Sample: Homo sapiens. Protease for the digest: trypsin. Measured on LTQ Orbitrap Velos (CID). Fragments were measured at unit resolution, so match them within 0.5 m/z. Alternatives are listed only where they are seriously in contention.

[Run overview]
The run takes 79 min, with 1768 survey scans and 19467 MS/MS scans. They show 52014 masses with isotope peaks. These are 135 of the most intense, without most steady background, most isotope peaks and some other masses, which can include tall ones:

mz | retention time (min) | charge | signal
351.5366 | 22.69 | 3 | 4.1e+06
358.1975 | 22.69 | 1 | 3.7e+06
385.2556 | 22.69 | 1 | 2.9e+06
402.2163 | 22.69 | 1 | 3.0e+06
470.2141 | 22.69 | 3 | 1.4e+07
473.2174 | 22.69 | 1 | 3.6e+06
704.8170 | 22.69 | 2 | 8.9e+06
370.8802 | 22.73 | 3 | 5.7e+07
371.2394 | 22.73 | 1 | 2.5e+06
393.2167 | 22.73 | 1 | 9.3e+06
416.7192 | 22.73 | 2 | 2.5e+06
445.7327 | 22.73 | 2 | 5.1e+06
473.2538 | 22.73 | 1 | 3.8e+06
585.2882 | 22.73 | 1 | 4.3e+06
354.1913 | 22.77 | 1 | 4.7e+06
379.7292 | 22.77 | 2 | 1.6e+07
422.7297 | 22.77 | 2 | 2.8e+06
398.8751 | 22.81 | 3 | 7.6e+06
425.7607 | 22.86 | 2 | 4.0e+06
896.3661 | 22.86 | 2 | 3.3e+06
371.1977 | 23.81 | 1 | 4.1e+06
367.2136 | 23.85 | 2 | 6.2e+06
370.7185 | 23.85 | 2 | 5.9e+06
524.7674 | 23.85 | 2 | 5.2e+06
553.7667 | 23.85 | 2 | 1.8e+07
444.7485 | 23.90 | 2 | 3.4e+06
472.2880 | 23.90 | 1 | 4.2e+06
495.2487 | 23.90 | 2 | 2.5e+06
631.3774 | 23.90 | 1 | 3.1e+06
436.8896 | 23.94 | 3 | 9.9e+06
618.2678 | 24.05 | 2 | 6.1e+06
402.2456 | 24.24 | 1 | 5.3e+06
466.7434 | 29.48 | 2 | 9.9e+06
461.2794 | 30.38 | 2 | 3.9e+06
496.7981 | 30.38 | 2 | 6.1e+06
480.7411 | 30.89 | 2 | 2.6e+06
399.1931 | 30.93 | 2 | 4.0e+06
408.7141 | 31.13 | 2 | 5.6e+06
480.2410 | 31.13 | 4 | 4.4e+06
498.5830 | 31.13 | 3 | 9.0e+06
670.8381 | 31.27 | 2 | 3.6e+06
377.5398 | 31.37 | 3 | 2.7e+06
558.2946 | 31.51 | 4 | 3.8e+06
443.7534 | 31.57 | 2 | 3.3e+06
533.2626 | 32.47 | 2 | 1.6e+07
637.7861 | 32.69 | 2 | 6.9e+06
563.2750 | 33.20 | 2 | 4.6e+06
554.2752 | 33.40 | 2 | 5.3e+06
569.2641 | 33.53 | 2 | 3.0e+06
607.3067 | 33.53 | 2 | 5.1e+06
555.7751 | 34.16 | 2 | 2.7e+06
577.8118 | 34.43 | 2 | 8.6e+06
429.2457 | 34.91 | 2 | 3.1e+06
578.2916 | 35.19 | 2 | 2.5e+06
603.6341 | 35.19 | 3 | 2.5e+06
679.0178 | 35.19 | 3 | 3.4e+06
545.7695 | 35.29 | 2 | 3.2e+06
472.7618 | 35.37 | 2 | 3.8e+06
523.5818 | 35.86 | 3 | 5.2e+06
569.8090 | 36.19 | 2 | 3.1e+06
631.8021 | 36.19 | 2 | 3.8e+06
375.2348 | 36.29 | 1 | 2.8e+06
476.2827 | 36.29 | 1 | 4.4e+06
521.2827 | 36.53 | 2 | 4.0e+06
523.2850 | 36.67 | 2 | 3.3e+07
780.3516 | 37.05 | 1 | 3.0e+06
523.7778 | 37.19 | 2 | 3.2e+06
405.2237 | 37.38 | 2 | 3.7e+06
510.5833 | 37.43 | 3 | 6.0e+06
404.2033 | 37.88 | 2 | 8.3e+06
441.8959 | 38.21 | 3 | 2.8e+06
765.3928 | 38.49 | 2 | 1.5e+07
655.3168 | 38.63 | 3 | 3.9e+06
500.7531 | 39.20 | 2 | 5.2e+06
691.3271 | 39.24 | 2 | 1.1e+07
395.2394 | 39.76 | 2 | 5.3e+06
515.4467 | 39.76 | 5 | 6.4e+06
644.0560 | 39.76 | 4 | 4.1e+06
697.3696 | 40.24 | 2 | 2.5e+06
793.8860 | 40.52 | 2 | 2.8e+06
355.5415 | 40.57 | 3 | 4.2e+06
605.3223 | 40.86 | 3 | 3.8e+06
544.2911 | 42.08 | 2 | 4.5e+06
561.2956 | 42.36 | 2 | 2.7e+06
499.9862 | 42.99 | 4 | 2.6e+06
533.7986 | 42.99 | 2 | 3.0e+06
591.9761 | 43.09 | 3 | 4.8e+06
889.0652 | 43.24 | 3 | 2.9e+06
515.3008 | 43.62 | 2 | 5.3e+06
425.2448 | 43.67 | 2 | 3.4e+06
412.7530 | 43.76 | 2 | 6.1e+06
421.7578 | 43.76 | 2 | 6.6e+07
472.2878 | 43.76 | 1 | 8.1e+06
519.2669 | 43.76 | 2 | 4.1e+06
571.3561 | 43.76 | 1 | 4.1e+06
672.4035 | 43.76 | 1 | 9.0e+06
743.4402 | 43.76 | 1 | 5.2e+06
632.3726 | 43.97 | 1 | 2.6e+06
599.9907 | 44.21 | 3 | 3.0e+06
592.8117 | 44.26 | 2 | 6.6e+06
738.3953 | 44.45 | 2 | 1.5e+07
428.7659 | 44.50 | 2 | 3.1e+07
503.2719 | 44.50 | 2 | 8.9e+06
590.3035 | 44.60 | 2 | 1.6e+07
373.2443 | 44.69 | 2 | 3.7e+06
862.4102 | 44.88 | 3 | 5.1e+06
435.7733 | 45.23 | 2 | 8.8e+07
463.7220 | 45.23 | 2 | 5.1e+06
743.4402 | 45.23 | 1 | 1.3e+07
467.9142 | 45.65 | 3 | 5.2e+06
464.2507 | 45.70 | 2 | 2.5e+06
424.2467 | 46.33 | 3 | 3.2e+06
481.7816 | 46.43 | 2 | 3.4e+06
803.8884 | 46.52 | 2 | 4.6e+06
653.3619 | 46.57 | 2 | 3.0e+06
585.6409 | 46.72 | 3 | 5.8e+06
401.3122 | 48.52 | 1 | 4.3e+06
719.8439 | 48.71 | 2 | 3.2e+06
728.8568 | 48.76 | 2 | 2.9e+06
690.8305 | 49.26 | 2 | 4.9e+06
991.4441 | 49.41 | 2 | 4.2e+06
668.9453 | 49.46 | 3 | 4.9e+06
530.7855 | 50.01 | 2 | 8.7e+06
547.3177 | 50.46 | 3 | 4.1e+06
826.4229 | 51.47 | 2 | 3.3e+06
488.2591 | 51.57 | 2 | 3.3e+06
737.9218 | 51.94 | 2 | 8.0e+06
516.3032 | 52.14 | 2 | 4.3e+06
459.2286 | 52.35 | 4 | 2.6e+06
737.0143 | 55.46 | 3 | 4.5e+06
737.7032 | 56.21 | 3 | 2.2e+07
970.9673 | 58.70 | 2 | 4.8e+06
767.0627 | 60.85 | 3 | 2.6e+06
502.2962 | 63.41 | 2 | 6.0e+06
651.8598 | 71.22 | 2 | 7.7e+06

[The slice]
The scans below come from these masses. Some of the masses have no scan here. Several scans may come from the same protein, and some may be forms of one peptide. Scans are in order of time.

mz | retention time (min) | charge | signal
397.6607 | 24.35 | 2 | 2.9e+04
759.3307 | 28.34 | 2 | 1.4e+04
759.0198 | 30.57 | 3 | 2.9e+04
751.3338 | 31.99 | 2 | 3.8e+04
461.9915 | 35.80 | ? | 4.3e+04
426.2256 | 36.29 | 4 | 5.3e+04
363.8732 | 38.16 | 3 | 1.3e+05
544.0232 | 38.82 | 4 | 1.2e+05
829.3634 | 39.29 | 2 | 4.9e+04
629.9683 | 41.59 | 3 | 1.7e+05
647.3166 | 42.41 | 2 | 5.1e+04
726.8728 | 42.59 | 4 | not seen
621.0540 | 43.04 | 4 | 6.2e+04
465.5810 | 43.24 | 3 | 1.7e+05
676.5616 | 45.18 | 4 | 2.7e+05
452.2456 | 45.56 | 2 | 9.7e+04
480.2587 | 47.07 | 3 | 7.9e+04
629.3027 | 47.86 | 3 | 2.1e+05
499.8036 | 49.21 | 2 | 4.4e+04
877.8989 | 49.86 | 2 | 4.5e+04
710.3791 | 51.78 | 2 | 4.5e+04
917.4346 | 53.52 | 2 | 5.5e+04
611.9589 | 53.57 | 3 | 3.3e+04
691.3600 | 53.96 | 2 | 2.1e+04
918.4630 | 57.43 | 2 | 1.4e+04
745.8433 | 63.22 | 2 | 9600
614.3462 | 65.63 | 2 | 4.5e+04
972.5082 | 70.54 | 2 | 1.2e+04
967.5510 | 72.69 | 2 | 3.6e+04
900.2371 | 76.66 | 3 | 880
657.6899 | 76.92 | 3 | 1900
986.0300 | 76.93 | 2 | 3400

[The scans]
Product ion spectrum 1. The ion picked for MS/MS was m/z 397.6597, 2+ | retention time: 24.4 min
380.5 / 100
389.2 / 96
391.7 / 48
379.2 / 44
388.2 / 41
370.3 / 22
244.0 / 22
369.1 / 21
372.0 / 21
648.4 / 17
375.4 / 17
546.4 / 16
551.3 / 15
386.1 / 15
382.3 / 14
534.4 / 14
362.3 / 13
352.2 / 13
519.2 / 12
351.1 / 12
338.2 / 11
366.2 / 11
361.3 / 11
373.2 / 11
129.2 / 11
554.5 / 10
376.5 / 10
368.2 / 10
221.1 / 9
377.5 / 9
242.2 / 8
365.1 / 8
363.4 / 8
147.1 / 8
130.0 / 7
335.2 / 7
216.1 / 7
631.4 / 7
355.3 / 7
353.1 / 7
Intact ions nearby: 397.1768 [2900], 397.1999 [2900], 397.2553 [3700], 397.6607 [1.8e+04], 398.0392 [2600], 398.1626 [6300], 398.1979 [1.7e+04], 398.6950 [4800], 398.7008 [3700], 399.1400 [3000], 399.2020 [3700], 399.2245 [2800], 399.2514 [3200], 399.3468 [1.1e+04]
Suggested sequence: unknown

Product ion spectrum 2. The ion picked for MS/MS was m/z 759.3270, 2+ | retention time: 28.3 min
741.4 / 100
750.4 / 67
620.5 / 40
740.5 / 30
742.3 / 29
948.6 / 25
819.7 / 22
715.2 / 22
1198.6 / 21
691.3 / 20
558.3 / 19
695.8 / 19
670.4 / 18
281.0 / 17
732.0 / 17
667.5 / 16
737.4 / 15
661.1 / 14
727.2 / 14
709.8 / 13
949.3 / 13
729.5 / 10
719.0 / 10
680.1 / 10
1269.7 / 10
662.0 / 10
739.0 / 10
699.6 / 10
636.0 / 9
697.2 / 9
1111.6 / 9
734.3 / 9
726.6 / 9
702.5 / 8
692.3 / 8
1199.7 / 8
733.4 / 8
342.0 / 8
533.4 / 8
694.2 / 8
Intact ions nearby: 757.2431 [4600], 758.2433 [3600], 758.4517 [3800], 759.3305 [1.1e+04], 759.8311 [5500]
Suggested sequence: M(ox)TASYEQASQETR
Conf.: high, 99%
Source protein: Retroelement silencing factor 1 (RESF1, Q9HCM1)
Annotation: y4 = 533.4 | y5 = 620.5 | y6 = 691.3 | y7 = 819.7 | y8 = 948.6 | y9 = 1111.6 | y10 = 1198.6 | y11 = 1269.7 | prec-H2O 2+ = 750.4 | y6 iso1 = 692.3 | y10 iso1 = 1199.7

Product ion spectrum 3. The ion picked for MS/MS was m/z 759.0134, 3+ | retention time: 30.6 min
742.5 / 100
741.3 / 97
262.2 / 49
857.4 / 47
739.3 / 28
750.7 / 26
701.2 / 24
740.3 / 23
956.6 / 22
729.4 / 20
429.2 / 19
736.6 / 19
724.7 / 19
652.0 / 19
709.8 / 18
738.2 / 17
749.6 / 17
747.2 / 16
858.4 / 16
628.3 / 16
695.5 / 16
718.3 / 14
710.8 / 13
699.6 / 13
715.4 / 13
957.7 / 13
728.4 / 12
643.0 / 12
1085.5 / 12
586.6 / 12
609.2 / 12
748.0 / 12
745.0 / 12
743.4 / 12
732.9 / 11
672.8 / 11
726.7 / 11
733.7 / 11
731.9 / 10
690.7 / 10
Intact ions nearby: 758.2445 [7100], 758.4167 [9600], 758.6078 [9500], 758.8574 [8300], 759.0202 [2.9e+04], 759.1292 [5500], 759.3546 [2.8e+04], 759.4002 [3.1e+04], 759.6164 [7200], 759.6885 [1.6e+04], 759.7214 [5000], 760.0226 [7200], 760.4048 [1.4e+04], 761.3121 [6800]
Suggested sequence: EKQNESTN(deam)GNSEVTPNVNQGK
Conf.: very low, 35%
Next best: EKQN(deam)ESTNGNSEVTPNVNQGK (very low, 20%); EKQNESTNGN(deam)SEVTPNVNQGK (very low, 20%); EKQ(deam)NESTNGNSEVTPNVNQGK (very low, 10%)
These differ only in where the modification sits.
Source protein: Retroelement silencing factor 1 (RESF1, Q9HCM1)
Annotation (best match): y8 = 857.4 | y9 = 956.6 | y10 = 1085.5 | y13 2+ = 672.8 | b13 2+ = 709.8 | y4-NH3 or y8 2+ = 429.2 | y8 iso1 = 858.4 | y9 iso1 = 957.7

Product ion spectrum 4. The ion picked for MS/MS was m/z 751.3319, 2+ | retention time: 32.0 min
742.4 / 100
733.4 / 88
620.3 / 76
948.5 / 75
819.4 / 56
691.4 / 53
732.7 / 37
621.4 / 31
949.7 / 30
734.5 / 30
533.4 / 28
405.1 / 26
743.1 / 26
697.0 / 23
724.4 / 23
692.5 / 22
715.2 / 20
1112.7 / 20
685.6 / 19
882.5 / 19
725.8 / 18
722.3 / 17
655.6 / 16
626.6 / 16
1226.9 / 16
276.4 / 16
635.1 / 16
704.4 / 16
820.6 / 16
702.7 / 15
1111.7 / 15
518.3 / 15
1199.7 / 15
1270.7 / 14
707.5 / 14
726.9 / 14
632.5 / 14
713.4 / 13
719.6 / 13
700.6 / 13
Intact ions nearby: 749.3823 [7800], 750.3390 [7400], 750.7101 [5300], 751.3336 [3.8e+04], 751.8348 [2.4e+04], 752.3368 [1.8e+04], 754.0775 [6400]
Compared with scan 2, this peptide measures about 15.99 Da lighter. Recurring here: scan 2's y4, y5, y6, y7, y8 and y9.
Suggested sequence: MTASYEQASQETR
Conf.: high, 99%
Source protein: Retroelement silencing factor 1 (RESF1, Q9HCM1)
Annotation: y2 = 276.4 | y3 = 405.1 | y4 = 533.4 | y5 = 620.3 | y6 = 691.4 | y7 = 819.4 | y8 = 948.5 | y9 = 1111.7 | b8 = 882.5 | prec-H2O 2+ = 742.4 | y5 iso1 = 621.4 | y6 iso1 = 692.5 | y7 iso1 = 820.6 | y8 iso1 = 949.7

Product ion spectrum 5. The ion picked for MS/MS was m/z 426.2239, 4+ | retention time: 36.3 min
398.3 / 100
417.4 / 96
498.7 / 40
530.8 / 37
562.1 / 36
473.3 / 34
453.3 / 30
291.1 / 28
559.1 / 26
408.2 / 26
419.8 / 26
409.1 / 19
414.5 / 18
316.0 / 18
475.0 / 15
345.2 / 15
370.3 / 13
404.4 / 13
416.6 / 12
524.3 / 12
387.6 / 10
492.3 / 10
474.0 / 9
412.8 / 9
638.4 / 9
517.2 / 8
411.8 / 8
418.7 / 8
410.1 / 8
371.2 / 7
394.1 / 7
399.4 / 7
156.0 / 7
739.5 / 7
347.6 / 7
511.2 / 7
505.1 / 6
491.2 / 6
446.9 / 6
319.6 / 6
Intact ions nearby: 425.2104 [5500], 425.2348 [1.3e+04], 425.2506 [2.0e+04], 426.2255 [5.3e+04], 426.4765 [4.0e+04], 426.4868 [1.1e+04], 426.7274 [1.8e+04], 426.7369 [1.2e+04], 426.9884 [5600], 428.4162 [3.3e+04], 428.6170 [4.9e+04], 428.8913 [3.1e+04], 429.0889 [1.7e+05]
Suggested sequence: not identified

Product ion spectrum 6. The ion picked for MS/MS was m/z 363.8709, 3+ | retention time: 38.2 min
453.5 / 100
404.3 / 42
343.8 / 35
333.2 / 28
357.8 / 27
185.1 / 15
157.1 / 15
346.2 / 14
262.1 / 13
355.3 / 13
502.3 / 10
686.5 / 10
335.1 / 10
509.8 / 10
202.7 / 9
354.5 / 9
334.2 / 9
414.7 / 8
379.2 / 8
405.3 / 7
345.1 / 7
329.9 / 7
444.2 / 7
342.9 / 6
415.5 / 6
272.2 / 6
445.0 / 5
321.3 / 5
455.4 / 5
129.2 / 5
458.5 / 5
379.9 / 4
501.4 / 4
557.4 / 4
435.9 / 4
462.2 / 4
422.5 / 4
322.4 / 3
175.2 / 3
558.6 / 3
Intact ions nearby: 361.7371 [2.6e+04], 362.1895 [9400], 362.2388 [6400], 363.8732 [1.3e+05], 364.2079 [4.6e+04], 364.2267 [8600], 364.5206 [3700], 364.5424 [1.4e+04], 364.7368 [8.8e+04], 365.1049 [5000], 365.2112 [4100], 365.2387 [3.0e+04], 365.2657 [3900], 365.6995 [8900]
Suggested sequence: ALKPFEAASR
Conf.: high, 99%
Source protein: Zinc finger BED domain-containing protein 4 (ZBED4, O75132)
Annotation: y1 = 175.2 | y2 = 262.1 | y3 = 333.2 | y4 = 404.3 | y4 2+ = 202.7 | y8 2+ = 453.5 | y9 2+ = 509.8 | b2 = 185.1 | b5 = 557.4 | b6 2+ = 343.8 | b7 2+ = 379.2 | b8 2+ = 414.7 | b9 2+ = 458.5 | y4 iso1 = 405.3

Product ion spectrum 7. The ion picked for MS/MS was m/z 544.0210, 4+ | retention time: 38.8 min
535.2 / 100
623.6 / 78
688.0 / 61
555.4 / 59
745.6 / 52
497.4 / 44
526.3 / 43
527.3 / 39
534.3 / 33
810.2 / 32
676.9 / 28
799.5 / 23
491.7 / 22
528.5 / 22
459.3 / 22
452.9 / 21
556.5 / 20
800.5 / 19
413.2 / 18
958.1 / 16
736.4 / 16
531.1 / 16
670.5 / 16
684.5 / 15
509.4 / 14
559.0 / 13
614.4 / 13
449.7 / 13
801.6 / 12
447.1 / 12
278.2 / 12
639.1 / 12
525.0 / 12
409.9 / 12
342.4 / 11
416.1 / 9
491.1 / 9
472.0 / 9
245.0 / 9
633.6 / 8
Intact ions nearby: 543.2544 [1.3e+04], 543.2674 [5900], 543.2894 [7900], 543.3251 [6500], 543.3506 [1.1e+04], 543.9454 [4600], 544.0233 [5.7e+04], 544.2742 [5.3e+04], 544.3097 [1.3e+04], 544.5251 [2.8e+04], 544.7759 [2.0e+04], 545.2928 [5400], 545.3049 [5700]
Suggested sequence: IRM(ox)PTKEDEEEDEPVVIK
Conf.: fairly high, 90%
Source protein: Targeting protein for Xklp2 (TPX2, Q9ULW0)
Annotation: y5 = 555.4 | y5 2+ = 278.2 | y6 = 684.5 | y7 = 799.5 | b9 2+ = 559.0 | b10 2+ = 623.6 | b10 3+ = 416.1 | b11 2+ = 688.0 | b12 2+ = 745.6 | b12 3+ = 497.4 | b13 2+ = 810.2 | y3-NH3 = 342.4 | b10-H2O 2+ = 614.4 | b12-H2O 2+ = 736.4 | y5 iso1 = 556.5

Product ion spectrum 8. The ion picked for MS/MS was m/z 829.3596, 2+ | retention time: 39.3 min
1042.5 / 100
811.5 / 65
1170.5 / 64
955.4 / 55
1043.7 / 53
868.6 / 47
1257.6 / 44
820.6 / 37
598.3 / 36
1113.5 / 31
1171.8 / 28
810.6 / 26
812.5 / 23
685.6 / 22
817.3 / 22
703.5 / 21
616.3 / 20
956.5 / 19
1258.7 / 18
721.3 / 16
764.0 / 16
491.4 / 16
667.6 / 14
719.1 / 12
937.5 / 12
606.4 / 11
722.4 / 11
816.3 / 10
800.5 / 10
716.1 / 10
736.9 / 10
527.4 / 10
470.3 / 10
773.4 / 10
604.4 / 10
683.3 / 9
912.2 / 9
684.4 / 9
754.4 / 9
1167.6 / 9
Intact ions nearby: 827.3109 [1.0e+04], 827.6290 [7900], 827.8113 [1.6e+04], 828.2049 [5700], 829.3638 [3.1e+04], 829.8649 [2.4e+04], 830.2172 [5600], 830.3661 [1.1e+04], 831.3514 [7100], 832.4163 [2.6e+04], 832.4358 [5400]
Suggested sequence: GTELSGASSFDDTNEK
Conf.: high, 99%
Source protein: Zinc finger BED domain-containing protein 4 (ZBED4, O75132)
Annotation: y4 = 491.4 | y5 = 606.4 | y6 = 721.3 | y7 = 868.6 | y8 = 955.4 | y9 = 1042.5 | y10 = 1113.5 | y11 = 1170.5 | y12 = 1257.6 | b7 = 616.3 | b8 = 703.5 | b10 = 937.5 | b12 = 1167.6 | b5-H2O = 470.3 | b6-H2O = 527.4 | b7-H2O = 598.3 | prec-H2O 2+ = 820.6 | y8 iso1 = 956.5 | y12 iso1 = 1258.7

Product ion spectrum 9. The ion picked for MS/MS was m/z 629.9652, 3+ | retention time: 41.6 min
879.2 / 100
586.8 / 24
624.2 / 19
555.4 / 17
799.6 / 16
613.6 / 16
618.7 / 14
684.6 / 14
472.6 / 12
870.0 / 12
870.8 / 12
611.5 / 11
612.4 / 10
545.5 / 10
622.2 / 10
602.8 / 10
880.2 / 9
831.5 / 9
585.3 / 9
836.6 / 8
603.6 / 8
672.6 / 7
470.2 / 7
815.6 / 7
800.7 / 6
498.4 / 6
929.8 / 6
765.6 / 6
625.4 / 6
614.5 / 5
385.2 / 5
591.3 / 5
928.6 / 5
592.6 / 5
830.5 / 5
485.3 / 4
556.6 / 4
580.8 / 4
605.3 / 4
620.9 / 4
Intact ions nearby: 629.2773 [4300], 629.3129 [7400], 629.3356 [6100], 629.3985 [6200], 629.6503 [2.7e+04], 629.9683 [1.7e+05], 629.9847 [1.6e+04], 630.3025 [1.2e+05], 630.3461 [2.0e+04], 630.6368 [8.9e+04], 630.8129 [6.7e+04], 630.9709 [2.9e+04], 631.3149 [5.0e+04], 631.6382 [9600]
Compared with scan 7, the neutral mass is about 285.18 Da lighter. Shared peaks include that scan's y5, y6 and y7. Moved by the same mass, divided by the ion's charge: that scan's b11 2+ to 545.5 (b9 2+ here), b12 2+ to 602.8 (b10 2+ here).
Suggested sequence: MPTKEDEEEDEPVVIK
Conf.: high, 99%
Source protein: Targeting protein for Xklp2 (TPX2, Q9ULW0)
Annotation: y5 = 555.4 | y6 = 684.6 | y7 = 799.6 | y8 = 928.6 | y14 2+ = 830.5 | y15 2+ = 879.2 | b7 = 831.5 | b9 2+ = 545.5 | b10 2+ = 602.8 | b13 2+ = 765.6 | y15-H2O 2+ = 870.0 | prec-H2O 3+ = 624.2 | y7 iso1 = 800.7

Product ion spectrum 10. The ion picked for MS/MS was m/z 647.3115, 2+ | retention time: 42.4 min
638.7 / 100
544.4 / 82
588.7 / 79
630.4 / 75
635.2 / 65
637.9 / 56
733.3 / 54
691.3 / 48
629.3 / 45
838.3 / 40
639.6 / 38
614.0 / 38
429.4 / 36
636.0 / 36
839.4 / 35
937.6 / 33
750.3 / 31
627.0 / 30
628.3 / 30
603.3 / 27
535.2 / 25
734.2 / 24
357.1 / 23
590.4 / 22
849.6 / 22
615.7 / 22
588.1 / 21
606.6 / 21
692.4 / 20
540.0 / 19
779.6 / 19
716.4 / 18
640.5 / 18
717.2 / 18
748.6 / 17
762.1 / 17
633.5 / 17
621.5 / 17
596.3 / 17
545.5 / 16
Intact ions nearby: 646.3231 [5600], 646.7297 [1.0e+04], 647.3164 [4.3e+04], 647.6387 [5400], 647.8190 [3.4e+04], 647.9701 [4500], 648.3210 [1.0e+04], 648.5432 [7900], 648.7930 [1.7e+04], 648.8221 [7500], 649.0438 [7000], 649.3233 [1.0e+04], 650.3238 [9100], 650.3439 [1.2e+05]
Suggested sequence: NNQVM(ox)FPVNSK
Conf.: high, 99%
Source protein: Zinc finger BED domain-containing protein 4 (ZBED4, O75132)
Annotation: y5 = 544.4 | y6 = 691.3 | y7 = 838.3 | y8 = 937.6 | y10 2+ = 590.4 | b3 = 357.1 | b5 = 603.3 | b6 = 750.3 | prec-H2O 2+ = 638.7 | y5 iso1 = 545.5 | y6 iso1 = 692.4

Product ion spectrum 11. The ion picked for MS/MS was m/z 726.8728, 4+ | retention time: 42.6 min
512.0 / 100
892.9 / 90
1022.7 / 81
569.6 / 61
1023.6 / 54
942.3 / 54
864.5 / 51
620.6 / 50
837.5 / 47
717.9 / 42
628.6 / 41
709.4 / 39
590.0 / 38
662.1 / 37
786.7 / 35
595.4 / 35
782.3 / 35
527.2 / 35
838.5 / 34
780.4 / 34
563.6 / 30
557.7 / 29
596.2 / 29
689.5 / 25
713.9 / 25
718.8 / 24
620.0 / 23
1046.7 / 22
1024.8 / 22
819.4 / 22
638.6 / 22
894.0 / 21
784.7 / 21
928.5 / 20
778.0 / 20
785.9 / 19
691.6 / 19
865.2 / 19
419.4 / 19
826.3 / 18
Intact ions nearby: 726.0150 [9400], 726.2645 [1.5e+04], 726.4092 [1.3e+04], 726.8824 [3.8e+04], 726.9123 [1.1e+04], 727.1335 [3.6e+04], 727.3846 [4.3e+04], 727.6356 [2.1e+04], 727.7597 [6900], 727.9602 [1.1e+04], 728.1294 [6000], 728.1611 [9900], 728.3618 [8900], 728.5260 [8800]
Suggested sequence: ESHRDVLPDKPAPGAVNVPAAGSHLGQGK
Conf.: fairly high, 90%
Source protein: G2 and S phase-expressed protein 1 (GTSE1, Q9NYZ3)
Annotation: y11 = 1022.7 | y17 2+ = 780.4 | y19 2+ = 864.5 | y20 2+ = 928.5 | b7 = 837.5 | b7 2+ = 419.4 | b17 2+ = 892.9 | b17 3+ = 595.4 | b18 2+ = 942.3 | b18 3+ = 628.6 | b7-H2O = 819.4 | y11 iso1 = 1023.6

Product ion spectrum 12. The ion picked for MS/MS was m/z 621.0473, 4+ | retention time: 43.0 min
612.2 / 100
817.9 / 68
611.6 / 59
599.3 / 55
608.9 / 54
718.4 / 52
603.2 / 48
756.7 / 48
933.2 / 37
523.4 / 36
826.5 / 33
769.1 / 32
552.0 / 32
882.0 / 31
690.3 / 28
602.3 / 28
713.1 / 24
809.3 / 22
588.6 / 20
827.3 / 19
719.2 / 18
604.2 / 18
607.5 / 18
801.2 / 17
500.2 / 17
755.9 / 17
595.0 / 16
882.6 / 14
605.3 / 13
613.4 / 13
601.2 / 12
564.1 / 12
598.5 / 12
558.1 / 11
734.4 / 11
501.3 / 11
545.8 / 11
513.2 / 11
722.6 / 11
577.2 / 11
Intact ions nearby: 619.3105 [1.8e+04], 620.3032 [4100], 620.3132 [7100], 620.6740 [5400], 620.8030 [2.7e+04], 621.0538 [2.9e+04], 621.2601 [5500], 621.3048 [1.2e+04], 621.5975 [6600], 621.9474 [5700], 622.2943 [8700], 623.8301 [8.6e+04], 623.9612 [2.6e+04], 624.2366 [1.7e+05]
Suggested sequence: DRDLVTEDTGVRNEAQEEIYK as its M+1 isotope
Conf.: medium, 75%
Next best: DRDLVTEDTGVRN(deam)EAQEEIYK (very low, 15%)
Source protein: Nucleolar GTP-binding protein 2 (GNL2, Q13823)
Annotation (best match): y6 = 809.3 | y12 2+ = 718.4 | y13 2+ = 769.1 | y14 2+ = 826.5 | b4 = 500.2 | b5 = 599.3 | b9 2+ = 523.4 | b11 2+ = 601.2 | b10 2+ or y4 = 552.0

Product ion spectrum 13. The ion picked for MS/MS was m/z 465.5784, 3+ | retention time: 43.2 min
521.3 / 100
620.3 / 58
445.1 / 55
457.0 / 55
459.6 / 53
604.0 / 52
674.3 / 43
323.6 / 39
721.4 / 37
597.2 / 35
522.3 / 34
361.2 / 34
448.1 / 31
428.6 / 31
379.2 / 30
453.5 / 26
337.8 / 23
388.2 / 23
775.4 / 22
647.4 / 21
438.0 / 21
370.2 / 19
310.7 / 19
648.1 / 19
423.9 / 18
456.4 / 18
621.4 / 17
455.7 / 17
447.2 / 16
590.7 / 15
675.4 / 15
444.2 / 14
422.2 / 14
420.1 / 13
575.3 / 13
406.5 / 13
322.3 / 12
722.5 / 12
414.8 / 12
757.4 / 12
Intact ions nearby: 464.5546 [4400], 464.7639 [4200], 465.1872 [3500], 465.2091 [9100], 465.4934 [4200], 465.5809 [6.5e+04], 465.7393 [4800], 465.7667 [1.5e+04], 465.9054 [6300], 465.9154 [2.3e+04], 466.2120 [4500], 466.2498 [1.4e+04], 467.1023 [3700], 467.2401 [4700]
Suggested sequence: TSDRDVTVVQFK
Conf.: high, 99%
Source protein: Retroelement silencing factor 1 (RESF1, Q9HCM1)
Annotation: y3 = 422.2 | y4 = 521.3 | y5 = 620.3 | y5 2+ = 310.7 | y6 = 721.4 | y6 2+ = 361.2 | y10 2+ = 604.0 | y11 2+ = 647.4 | b5 = 575.3 | b6 = 674.3 | b6 2+ = 337.8 | b7 = 775.4 | b7 2+ = 388.2 | b8 2+ = 438.0 | b7-H2O 2+ = 379.2 | prec-H2O 3+ = 459.6 | y4 iso1 = 522.3 | y5 iso1 = 621.4 | b6 iso1 = 675.4 | y6 iso1 = 722.5

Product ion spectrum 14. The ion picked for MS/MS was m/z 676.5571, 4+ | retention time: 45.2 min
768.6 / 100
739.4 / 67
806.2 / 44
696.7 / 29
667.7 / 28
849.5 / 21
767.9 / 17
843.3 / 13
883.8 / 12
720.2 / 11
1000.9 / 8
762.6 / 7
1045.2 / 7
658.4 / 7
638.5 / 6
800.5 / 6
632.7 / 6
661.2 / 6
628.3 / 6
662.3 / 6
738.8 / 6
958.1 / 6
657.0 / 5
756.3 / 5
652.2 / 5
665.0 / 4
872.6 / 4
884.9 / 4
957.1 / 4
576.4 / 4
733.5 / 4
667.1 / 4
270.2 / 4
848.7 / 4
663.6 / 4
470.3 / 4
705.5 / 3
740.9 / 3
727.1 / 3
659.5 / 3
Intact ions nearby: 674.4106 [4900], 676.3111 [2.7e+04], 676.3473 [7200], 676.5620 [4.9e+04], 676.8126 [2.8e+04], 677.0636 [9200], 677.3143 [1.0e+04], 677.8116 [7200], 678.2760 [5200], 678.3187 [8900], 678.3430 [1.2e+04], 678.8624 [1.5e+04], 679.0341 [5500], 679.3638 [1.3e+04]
Suggested sequence: GTELSGASSFDDTNEKFYDSHPVAK as its M+1 isotope
Conf.: fairly high, 85%
Next best: GTELSGASSFDDTN(deam)EKFYDSHPVAK (very low, 10%)
The 1 Da shift has two readings: isotope or deamidation.
Source protein: Zinc finger BED domain-containing protein 4 (ZBED4, O75132)
Annotation (best match): y13 2+ = 768.6 | y15 2+ = 883.8 | y16 2+ = 957.1 | y17 2+ = 1000.9 | y17 3+ = 667.7 | y18 3+ = 696.7 | y19 3+ = 720.2 | y20 3+ = 739.4 | y22 3+ = 806.2 | b15 2+ = 756.3 | b5-H2O = 470.3

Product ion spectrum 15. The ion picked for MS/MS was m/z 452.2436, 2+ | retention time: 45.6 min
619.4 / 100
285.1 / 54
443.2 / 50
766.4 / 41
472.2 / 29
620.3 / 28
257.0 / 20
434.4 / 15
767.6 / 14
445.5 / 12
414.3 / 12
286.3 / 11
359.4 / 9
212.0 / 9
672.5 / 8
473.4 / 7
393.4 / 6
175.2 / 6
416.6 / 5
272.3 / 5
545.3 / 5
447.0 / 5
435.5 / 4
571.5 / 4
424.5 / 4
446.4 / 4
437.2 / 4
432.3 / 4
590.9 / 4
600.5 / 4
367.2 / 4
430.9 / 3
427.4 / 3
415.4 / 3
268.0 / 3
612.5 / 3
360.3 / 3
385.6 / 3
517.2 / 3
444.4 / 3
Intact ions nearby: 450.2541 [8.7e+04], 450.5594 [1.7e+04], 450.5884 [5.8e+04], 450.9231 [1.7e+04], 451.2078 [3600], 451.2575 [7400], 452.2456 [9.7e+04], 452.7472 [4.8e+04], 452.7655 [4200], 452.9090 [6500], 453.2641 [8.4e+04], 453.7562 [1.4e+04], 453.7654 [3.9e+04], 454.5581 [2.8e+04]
Suggested sequence: HFFISPR
Conf.: high, 99%
Source protein: Zinc finger BED domain-containing protein 4 (ZBED4, O75132)
Annotation: y1 = 175.2 | y2 = 272.3 | y3 = 359.4 | y4 = 472.2 | y5 = 619.4 | y6 = 766.4 | b2 = 285.1 | b3 = 432.3 | b4 = 545.3 | b3-H2O = 414.3 | a2 = 257.0 | prec-H2O 2+ = 443.2 | y3 iso1 = 360.3 | b3-H2O iso1 = 415.4 | y4 iso1 = 473.4 | y5 iso1 = 620.3 | y6 iso1 = 767.6

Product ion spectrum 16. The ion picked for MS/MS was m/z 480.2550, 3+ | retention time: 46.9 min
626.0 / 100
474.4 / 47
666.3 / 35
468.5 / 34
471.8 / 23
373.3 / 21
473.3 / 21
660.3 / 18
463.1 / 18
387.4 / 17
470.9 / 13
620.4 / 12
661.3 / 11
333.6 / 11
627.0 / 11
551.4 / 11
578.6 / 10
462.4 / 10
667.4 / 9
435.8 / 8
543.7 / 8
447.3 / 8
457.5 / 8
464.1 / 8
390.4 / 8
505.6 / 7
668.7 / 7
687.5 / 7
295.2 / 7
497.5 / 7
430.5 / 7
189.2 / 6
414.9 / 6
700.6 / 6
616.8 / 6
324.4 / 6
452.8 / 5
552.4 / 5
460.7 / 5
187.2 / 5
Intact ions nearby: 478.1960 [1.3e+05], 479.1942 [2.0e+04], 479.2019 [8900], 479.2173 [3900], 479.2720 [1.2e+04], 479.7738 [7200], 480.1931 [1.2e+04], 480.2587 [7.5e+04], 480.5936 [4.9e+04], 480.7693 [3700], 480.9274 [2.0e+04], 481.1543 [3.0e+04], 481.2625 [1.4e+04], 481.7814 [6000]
Suggested sequence: STFKPVIDGSM(ox)LK
Conf.: high, 99%
Source protein: MAP7 domain-containing protein 3 (MAP7D3, Q8IWC1)
Annotation: y5 = 551.4 | y6 = 666.3 | y6 2+ = 333.6 | y11 2+ = 626.0 | b2 = 189.2 | b6 = 660.3 | b7 2+ = 387.4 | b9 2+ = 473.3 | y11-H2O 2+ = 616.8 | b8-H2O 2+ = 435.8 | prec-H2O 3+ = 474.4 | y6 iso1 = 667.4

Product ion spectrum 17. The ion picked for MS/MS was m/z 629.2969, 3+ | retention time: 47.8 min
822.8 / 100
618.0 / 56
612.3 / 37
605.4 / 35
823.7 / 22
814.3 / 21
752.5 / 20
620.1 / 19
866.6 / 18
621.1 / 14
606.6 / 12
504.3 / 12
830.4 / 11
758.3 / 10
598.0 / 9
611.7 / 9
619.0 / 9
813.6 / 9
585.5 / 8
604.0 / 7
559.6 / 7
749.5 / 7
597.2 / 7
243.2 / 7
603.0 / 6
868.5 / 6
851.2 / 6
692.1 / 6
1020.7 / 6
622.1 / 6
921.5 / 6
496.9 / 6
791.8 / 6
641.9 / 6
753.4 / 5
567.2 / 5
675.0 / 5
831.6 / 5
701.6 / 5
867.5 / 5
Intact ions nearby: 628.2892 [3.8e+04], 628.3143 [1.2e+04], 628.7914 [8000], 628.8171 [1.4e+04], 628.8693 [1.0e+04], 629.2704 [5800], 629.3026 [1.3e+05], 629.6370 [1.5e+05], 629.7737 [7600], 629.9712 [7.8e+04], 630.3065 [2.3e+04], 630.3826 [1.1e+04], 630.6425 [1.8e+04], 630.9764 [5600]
Suggested sequence: NQEEYKEVNFTSELR
Conf.: fairly high, 90%
Source protein: Targeting protein for Xklp2 (TPX2, Q9ULW0)
Annotation: y4 = 504.3 | y5 = 605.4 | y6 = 752.5 | y7 = 866.6 | y10 2+ = 611.7 | y12 2+ = 758.3 | y13 2+ = 822.8 | b2 = 243.2 | b7 = 921.5 | b8 = 1020.7 | b11 2+ = 692.1 | y10-H2O 2+ = 603.0 | y13-H2O 2+ = 813.6 | y6 iso1 = 753.4 | y7 iso1 = 867.5

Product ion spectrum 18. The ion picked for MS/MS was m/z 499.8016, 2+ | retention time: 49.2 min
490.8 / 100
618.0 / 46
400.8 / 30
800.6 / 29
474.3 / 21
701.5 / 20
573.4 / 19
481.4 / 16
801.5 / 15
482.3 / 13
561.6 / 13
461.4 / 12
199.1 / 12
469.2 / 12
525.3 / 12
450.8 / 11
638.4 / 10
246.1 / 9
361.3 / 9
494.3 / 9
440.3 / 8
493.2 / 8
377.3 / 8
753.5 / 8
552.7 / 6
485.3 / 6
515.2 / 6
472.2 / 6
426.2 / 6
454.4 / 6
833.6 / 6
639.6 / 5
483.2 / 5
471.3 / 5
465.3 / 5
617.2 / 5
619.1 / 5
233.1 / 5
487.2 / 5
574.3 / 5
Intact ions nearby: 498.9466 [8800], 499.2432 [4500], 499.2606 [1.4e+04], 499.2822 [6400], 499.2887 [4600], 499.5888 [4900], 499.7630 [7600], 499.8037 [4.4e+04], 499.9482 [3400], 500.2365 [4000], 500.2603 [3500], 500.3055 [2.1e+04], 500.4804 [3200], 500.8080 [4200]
Suggested sequence: VVVQVLDAR
Conf.: high, 99%
Source protein: Nucleolar GTP-binding protein 2 (GNL2, Q13823)
Annotation: y2 = 246.1 | y3 = 361.3 | y4 = 474.3 | y5 = 573.4 | y6 = 701.5 | y7 = 800.6 | y7 2+ = 400.8 | b2 = 199.1 | b4 = 426.2 | b5 = 525.3 | b6 = 638.4 | b7 = 753.5 | prec-H2O 2+ = 490.8 | y5 iso1 = 574.3 | y7 iso1 = 801.5

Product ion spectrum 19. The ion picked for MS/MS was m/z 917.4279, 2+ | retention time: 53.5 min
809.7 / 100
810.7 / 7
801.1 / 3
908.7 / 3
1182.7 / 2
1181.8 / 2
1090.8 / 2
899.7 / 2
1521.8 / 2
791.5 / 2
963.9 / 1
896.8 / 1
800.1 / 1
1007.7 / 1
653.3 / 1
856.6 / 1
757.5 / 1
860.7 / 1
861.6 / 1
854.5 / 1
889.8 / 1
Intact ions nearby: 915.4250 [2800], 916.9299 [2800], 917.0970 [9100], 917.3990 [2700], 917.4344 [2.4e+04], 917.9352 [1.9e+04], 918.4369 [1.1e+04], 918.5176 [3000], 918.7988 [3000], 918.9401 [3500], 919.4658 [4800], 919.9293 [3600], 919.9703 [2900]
Suggested sequence: SEPPLESSFNNLETNR
Conf.: fairly high, 90%
Source protein: Retroelement silencing factor 1 (RESF1, Q9HCM1)
Annotation: y10 = 1181.8 | y14 2+ = 809.7 | prec-H2O 2+ = 908.7

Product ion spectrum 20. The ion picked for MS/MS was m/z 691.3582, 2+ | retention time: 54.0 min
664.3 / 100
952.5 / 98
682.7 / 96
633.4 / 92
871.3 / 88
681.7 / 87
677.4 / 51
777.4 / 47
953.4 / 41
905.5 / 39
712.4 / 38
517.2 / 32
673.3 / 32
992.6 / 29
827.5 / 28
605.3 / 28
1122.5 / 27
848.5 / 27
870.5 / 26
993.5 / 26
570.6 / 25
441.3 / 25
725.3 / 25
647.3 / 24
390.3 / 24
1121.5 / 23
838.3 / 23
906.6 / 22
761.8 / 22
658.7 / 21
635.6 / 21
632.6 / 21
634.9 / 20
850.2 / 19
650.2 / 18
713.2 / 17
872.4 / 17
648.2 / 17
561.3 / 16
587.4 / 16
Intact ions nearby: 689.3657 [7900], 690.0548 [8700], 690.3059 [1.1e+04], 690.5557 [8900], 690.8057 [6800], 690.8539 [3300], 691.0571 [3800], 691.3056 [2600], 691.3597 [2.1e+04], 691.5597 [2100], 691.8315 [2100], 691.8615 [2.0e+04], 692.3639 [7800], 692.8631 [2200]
Suggested sequence: LFESGAIFQQNK
Conf.: high, 99%
Source protein: Zinc finger BED domain-containing protein 4 (ZBED4, O75132)
Annotation: y4 = 517.2 | y5 = 664.3 | y6 = 777.4 | y7 = 848.5 | y8 = 905.5 | y9 = 992.6 | y10 2+ = 561.3 | y11 2+ = 634.9 | b3 = 390.3 | b6 = 605.3 | b9 = 993.5 | y5-NH3 = 647.3 | y10 or b10 = 1121.5 | prec-H2O 2+ = 682.7 | y8 iso1 = 906.6

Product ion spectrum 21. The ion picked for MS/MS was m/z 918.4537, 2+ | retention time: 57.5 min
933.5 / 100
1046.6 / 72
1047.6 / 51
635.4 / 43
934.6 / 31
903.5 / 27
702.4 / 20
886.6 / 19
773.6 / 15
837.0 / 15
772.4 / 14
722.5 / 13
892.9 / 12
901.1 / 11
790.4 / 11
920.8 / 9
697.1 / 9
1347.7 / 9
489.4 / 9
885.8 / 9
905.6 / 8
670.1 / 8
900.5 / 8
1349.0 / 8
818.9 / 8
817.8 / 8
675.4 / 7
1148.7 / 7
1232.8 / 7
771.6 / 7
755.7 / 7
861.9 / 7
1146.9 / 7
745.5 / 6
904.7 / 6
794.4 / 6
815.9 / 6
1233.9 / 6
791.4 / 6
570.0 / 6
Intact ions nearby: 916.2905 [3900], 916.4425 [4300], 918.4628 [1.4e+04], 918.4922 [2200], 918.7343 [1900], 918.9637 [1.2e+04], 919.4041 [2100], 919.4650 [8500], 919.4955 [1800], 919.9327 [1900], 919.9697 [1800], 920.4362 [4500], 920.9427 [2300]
Suggested sequence: FNQVDSVLPNPVYSEK
Conf.: fairly high, 90%
Source protein: Retroelement silencing factor 1 (RESF1, Q9HCM1)
Annotation: y6 = 722.5 | y8 = 933.5 | y9 = 1046.6 | y11 = 1232.8 | y12 = 1347.7 | b4 = 489.4 | b7 = 790.4 | b8 = 903.5 | b7-H2O = 772.4 | b7-NH3 = 773.6 | b8-NH3 = 886.6 | b7 iso1 = 791.4 | y8 iso1 = 934.6 | y9 iso1 = 1047.6 | y11 iso1 = 1233.9

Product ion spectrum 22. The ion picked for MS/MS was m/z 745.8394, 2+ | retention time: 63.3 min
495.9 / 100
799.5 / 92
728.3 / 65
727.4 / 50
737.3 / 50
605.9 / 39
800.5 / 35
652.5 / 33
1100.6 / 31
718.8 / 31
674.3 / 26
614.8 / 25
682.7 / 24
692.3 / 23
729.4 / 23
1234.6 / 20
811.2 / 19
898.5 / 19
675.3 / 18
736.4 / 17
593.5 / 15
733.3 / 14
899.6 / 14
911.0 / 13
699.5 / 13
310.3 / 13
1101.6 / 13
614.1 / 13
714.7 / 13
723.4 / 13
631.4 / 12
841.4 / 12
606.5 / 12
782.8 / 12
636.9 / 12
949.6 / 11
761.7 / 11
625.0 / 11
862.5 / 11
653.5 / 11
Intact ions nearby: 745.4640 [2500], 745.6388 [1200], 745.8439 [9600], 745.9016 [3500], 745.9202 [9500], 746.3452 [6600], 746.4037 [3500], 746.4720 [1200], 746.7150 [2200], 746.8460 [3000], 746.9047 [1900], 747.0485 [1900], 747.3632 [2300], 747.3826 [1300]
Suggested sequence: DFQDSVFNDLYK
Conf.: high, 99%
Source protein: Protein ECT2 (ECT2, Q9H8V3)
Annotation: y2 = 310.3 | y5 = 652.5 | y6 = 799.5 | y7 = 898.5 | y9 = 1100.6 | y10 2+ = 614.8 | b6 = 692.3 | y10-H2O 2+ = 605.9 | b6-H2O = 674.3 | prec-H2O 2+ = 737.3 | y5 iso1 = 653.5 | y6 iso1 = 800.5 | y7 iso1 = 899.6 | y9 iso1 = 1101.6

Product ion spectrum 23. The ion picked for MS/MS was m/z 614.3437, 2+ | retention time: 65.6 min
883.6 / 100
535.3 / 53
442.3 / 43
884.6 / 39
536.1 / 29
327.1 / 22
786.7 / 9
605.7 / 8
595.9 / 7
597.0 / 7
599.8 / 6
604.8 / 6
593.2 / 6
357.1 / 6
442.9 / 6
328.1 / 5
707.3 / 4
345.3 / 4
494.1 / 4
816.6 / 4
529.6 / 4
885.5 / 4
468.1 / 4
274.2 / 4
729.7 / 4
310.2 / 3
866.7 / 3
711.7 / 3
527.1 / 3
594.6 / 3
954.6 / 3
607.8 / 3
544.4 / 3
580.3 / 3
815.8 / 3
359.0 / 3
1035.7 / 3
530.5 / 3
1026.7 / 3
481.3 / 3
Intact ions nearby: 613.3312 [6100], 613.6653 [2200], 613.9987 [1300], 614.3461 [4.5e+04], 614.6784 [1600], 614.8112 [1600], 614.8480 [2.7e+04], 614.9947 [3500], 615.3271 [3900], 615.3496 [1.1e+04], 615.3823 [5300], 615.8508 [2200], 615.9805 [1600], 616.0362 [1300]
Suggested sequence: ASWPGLSALAVR
Conf.: high, 99%
Source protein: Zinc finger BED domain-containing protein 4 (ZBED4, O75132)
Annotation: y2 = 274.2 | y5 = 529.6 | y7 = 729.7 | y8 = 786.7 | y9 = 883.6 | y10 2+ = 535.3 | b4 = 442.3 | b10 = 954.6 | y7-H2O = 711.7 | b3-H2O = 327.1 | b5-H2O = 481.3 | b11-H2O = 1035.7 | y9 iso1 = 884.6

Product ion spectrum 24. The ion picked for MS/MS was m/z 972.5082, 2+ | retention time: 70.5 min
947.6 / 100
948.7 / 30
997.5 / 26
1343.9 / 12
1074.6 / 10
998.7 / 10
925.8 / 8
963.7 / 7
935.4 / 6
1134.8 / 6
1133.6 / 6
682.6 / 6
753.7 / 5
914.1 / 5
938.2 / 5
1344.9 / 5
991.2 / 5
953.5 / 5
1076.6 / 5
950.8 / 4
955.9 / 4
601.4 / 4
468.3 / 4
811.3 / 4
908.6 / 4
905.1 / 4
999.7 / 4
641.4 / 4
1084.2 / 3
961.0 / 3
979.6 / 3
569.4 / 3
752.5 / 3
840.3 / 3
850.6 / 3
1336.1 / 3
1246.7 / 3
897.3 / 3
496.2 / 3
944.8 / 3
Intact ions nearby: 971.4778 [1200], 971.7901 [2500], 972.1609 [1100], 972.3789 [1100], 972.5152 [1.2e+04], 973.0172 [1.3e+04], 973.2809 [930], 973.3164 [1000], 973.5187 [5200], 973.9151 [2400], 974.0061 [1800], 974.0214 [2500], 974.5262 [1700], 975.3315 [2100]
Suggested sequence: VQEDEPLWPPALTPVPR
Conf.: high, 99%
Source protein: Zinc finger protein Gfi-1b (GFI1B, Q5VTD9)
Annotation: y4 = 468.3 | y5 = 569.4 | y6 = 682.6 | y7 = 753.7 | y8 = 850.6 | y9 = 947.6 | y10 = 1133.6 | y11 = 1246.7 | y12 = 1343.9 | b5 = 601.4 | b7 = 811.3 | b8 = 997.5 | b8-H2O = 979.6 | b9-H2O = 1076.6 | prec-H2O 2+ = 963.7 | y9 iso1 = 948.7 | b8 iso1 = 998.7 | y12 iso1 = 1344.9

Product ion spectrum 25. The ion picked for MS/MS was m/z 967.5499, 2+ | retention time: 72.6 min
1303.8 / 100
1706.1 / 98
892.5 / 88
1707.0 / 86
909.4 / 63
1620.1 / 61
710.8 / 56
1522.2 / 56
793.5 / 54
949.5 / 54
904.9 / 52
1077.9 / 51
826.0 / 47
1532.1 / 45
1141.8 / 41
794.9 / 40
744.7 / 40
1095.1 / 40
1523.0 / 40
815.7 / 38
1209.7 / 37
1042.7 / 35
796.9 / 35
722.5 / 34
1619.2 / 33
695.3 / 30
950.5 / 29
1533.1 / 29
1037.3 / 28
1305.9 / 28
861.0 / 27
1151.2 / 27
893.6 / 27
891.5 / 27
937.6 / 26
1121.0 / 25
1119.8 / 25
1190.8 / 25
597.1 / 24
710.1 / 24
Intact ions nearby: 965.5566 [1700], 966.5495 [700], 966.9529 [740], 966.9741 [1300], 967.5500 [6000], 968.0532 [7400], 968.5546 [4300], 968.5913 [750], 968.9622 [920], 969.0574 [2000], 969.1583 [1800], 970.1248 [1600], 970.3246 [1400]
Suggested sequence: NVAKPSPVVGQLIDLSSPL
Conf.: high, 99%
Source protein: G2 and S phase-expressed protein 1 (GTSE1, Q9NYZ3)
Annotation: y7 = 744.7 | y10 = 1042.7 | y11 = 1141.8 | y15 = 1522.2 | y17 2+ = 861.0 | b8 = 793.5 | b10 = 949.5 | b11 = 1077.9 | b12 = 1190.8 | b13 = 1303.8 | b14 2+ = 710.1 | b15 = 1532.1 | b16 = 1619.2 | b17 = 1706.1 | b10 iso1 = 950.5 | b15 iso1 = 1533.1 | b17 iso1 = 1707.0

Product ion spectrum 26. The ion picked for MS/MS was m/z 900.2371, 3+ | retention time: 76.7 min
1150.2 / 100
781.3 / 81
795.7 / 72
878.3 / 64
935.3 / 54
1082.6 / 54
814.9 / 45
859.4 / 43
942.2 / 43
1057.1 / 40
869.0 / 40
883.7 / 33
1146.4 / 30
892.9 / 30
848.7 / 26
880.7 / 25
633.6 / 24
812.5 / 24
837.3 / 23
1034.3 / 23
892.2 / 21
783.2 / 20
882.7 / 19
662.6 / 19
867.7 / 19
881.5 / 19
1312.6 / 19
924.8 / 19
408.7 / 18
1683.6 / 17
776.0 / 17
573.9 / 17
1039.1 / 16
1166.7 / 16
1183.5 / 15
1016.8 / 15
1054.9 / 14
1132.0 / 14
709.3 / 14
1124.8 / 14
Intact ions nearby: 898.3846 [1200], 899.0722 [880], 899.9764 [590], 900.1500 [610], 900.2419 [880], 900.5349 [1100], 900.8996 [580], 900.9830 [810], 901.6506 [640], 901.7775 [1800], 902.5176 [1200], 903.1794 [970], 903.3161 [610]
Suggested sequence: unknown

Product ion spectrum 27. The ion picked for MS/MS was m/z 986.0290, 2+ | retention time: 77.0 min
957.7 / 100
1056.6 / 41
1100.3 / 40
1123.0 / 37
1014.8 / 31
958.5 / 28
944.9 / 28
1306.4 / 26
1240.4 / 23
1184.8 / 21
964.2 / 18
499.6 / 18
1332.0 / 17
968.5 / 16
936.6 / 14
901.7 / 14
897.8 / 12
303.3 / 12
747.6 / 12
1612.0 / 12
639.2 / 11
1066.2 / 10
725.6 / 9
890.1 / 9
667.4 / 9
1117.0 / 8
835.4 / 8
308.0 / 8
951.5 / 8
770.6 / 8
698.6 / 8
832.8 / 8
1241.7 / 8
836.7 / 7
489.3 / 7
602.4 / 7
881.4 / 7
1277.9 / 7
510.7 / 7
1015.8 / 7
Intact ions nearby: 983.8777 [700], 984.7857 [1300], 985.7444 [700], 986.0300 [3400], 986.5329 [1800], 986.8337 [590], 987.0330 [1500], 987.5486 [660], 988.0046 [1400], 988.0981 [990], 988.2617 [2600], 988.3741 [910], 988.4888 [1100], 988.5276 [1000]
Suggested sequence: ATIIQLFQVPLEEEGQR
Conf.: high, 99%
Source protein: Protein ECT2 (ECT2, Q9H8V3)
Annotation: y2 = 303.3 | y4 = 489.3 | y6 = 747.6 | y8 = 957.7 | y9 = 1056.6 | y10 = 1184.8 | y11 = 1332.0 | b9 = 1014.8 | b14 = 1612.0 | b5-NH3 = 510.7 | b7-NH3 = 770.6 | b8-H2O = 897.8 | a5 = 499.6 | y8 iso1 = 958.5 | b9 iso1 = 1015.8

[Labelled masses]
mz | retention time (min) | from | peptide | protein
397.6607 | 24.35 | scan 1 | unlabelled | -
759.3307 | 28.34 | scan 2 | M(ox)TASYEQASQETR | RESF1
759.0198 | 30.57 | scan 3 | EKQNESTN(deam)GNSEVTPNVNQGK (site uncertain) | RESF1
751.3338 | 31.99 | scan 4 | MTASYEQASQETR | RESF1
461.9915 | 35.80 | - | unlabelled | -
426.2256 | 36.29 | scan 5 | unlabelled | -
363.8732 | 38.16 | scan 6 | ALKPFEAASR | ZBED4
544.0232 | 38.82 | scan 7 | IRM(ox)PTKEDEEEDEPVVIK | TPX2
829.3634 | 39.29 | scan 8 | GTELSGASSFDDTNEK | ZBED4
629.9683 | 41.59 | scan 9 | MPTKEDEEEDEPVVIK | TPX2
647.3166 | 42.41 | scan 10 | NNQVM(ox)FPVNSK | ZBED4
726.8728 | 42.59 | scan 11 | ESHRDVLPDKPAPGAVNVPAAGSHLGQGK | GTSE1
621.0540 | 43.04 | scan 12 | DRDLVTEDTGVRNEAQEEIYK as its M+1 isotope (modification uncertain) | GNL2
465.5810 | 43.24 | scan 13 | TSDRDVTVVQFK | RESF1
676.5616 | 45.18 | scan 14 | GTELSGASSFDDTNEKFYDSHPVAK as its M+1 isotope | ZBED4
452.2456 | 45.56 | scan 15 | HFFISPR | ZBED4
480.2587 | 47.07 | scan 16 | STFKPVIDGSM(ox)LK | MAP7D3
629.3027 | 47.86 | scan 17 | NQEEYKEVNFTSELR | TPX2
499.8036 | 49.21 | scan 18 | VVVQVLDAR | GNL2
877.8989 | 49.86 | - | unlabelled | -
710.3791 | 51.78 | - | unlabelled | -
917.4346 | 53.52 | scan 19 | SEPPLESSFNNLETNR | RESF1
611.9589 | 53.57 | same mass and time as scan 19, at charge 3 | SEPPLESSFNNLETNR | RESF1
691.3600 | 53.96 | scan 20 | LFESGAIFQQNK | ZBED4
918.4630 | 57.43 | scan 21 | FNQVDSVLPNPVYSEK | RESF1
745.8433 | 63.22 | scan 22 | DFQDSVFNDLYK | ECT2
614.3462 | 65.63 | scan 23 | ASWPGLSALAVR | ZBED4
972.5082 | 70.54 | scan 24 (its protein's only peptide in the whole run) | VQEDEPLWPPALTPVPR | GFI1B (rests on one peptide)
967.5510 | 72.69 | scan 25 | NVAKPSPVVGQLIDLSSPL | GTSE1
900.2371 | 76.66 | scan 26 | unlabelled | -
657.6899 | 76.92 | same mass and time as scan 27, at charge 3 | ATIIQLFQVPLEEEGQR | ECT2
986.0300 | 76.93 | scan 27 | ATIIQLFQVPLEEEGQR | ECT2

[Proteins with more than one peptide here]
- Scans 2, 3, 4, 13, 19 and 21: 5 peptides of Retroelement silencing factor 1 (RESF1, Q9HCM1). These scans cover residues 497-512, 838-858, 975-990, 1221-1232 and 1310-1322 of its 1747 residues.
- Scans 6, 8, 10, 14, 15, 20 and 23: 7 peptides of Zinc finger BED domain-containing protein 4 (ZBED4, O75132). These scans cover residues 123-129, 440-451, 548-558, 632-656, 936-945 and 1109-1120 of its 1171 residues.
- Scans 7, 9 and 17: 3 peptides of Targeting protein for Xklp2 (TPX2, Q9ULW0). These scans cover residues 274-288 and 495-512 of its 747 residues.
- Scans 11 and 25: 2 peptides of G2 and S phase-expressed protein 1 (GTSE1, Q9NYZ3). These scans cover residues 273-301 and 702-720 of its 739 residues.
- Scans 12 and 18: 2 peptides of Nucleolar GTP-binding protein 2 (GNL2, Q13823). These scans cover residues 179-199 and 219-227 of its 731 residues.
- Scans 22 and 27: 2 peptides of Protein ECT2 (ECT2, Q9H8V3). These scans cover residues 132-143 and 472-488 of its 914 residues.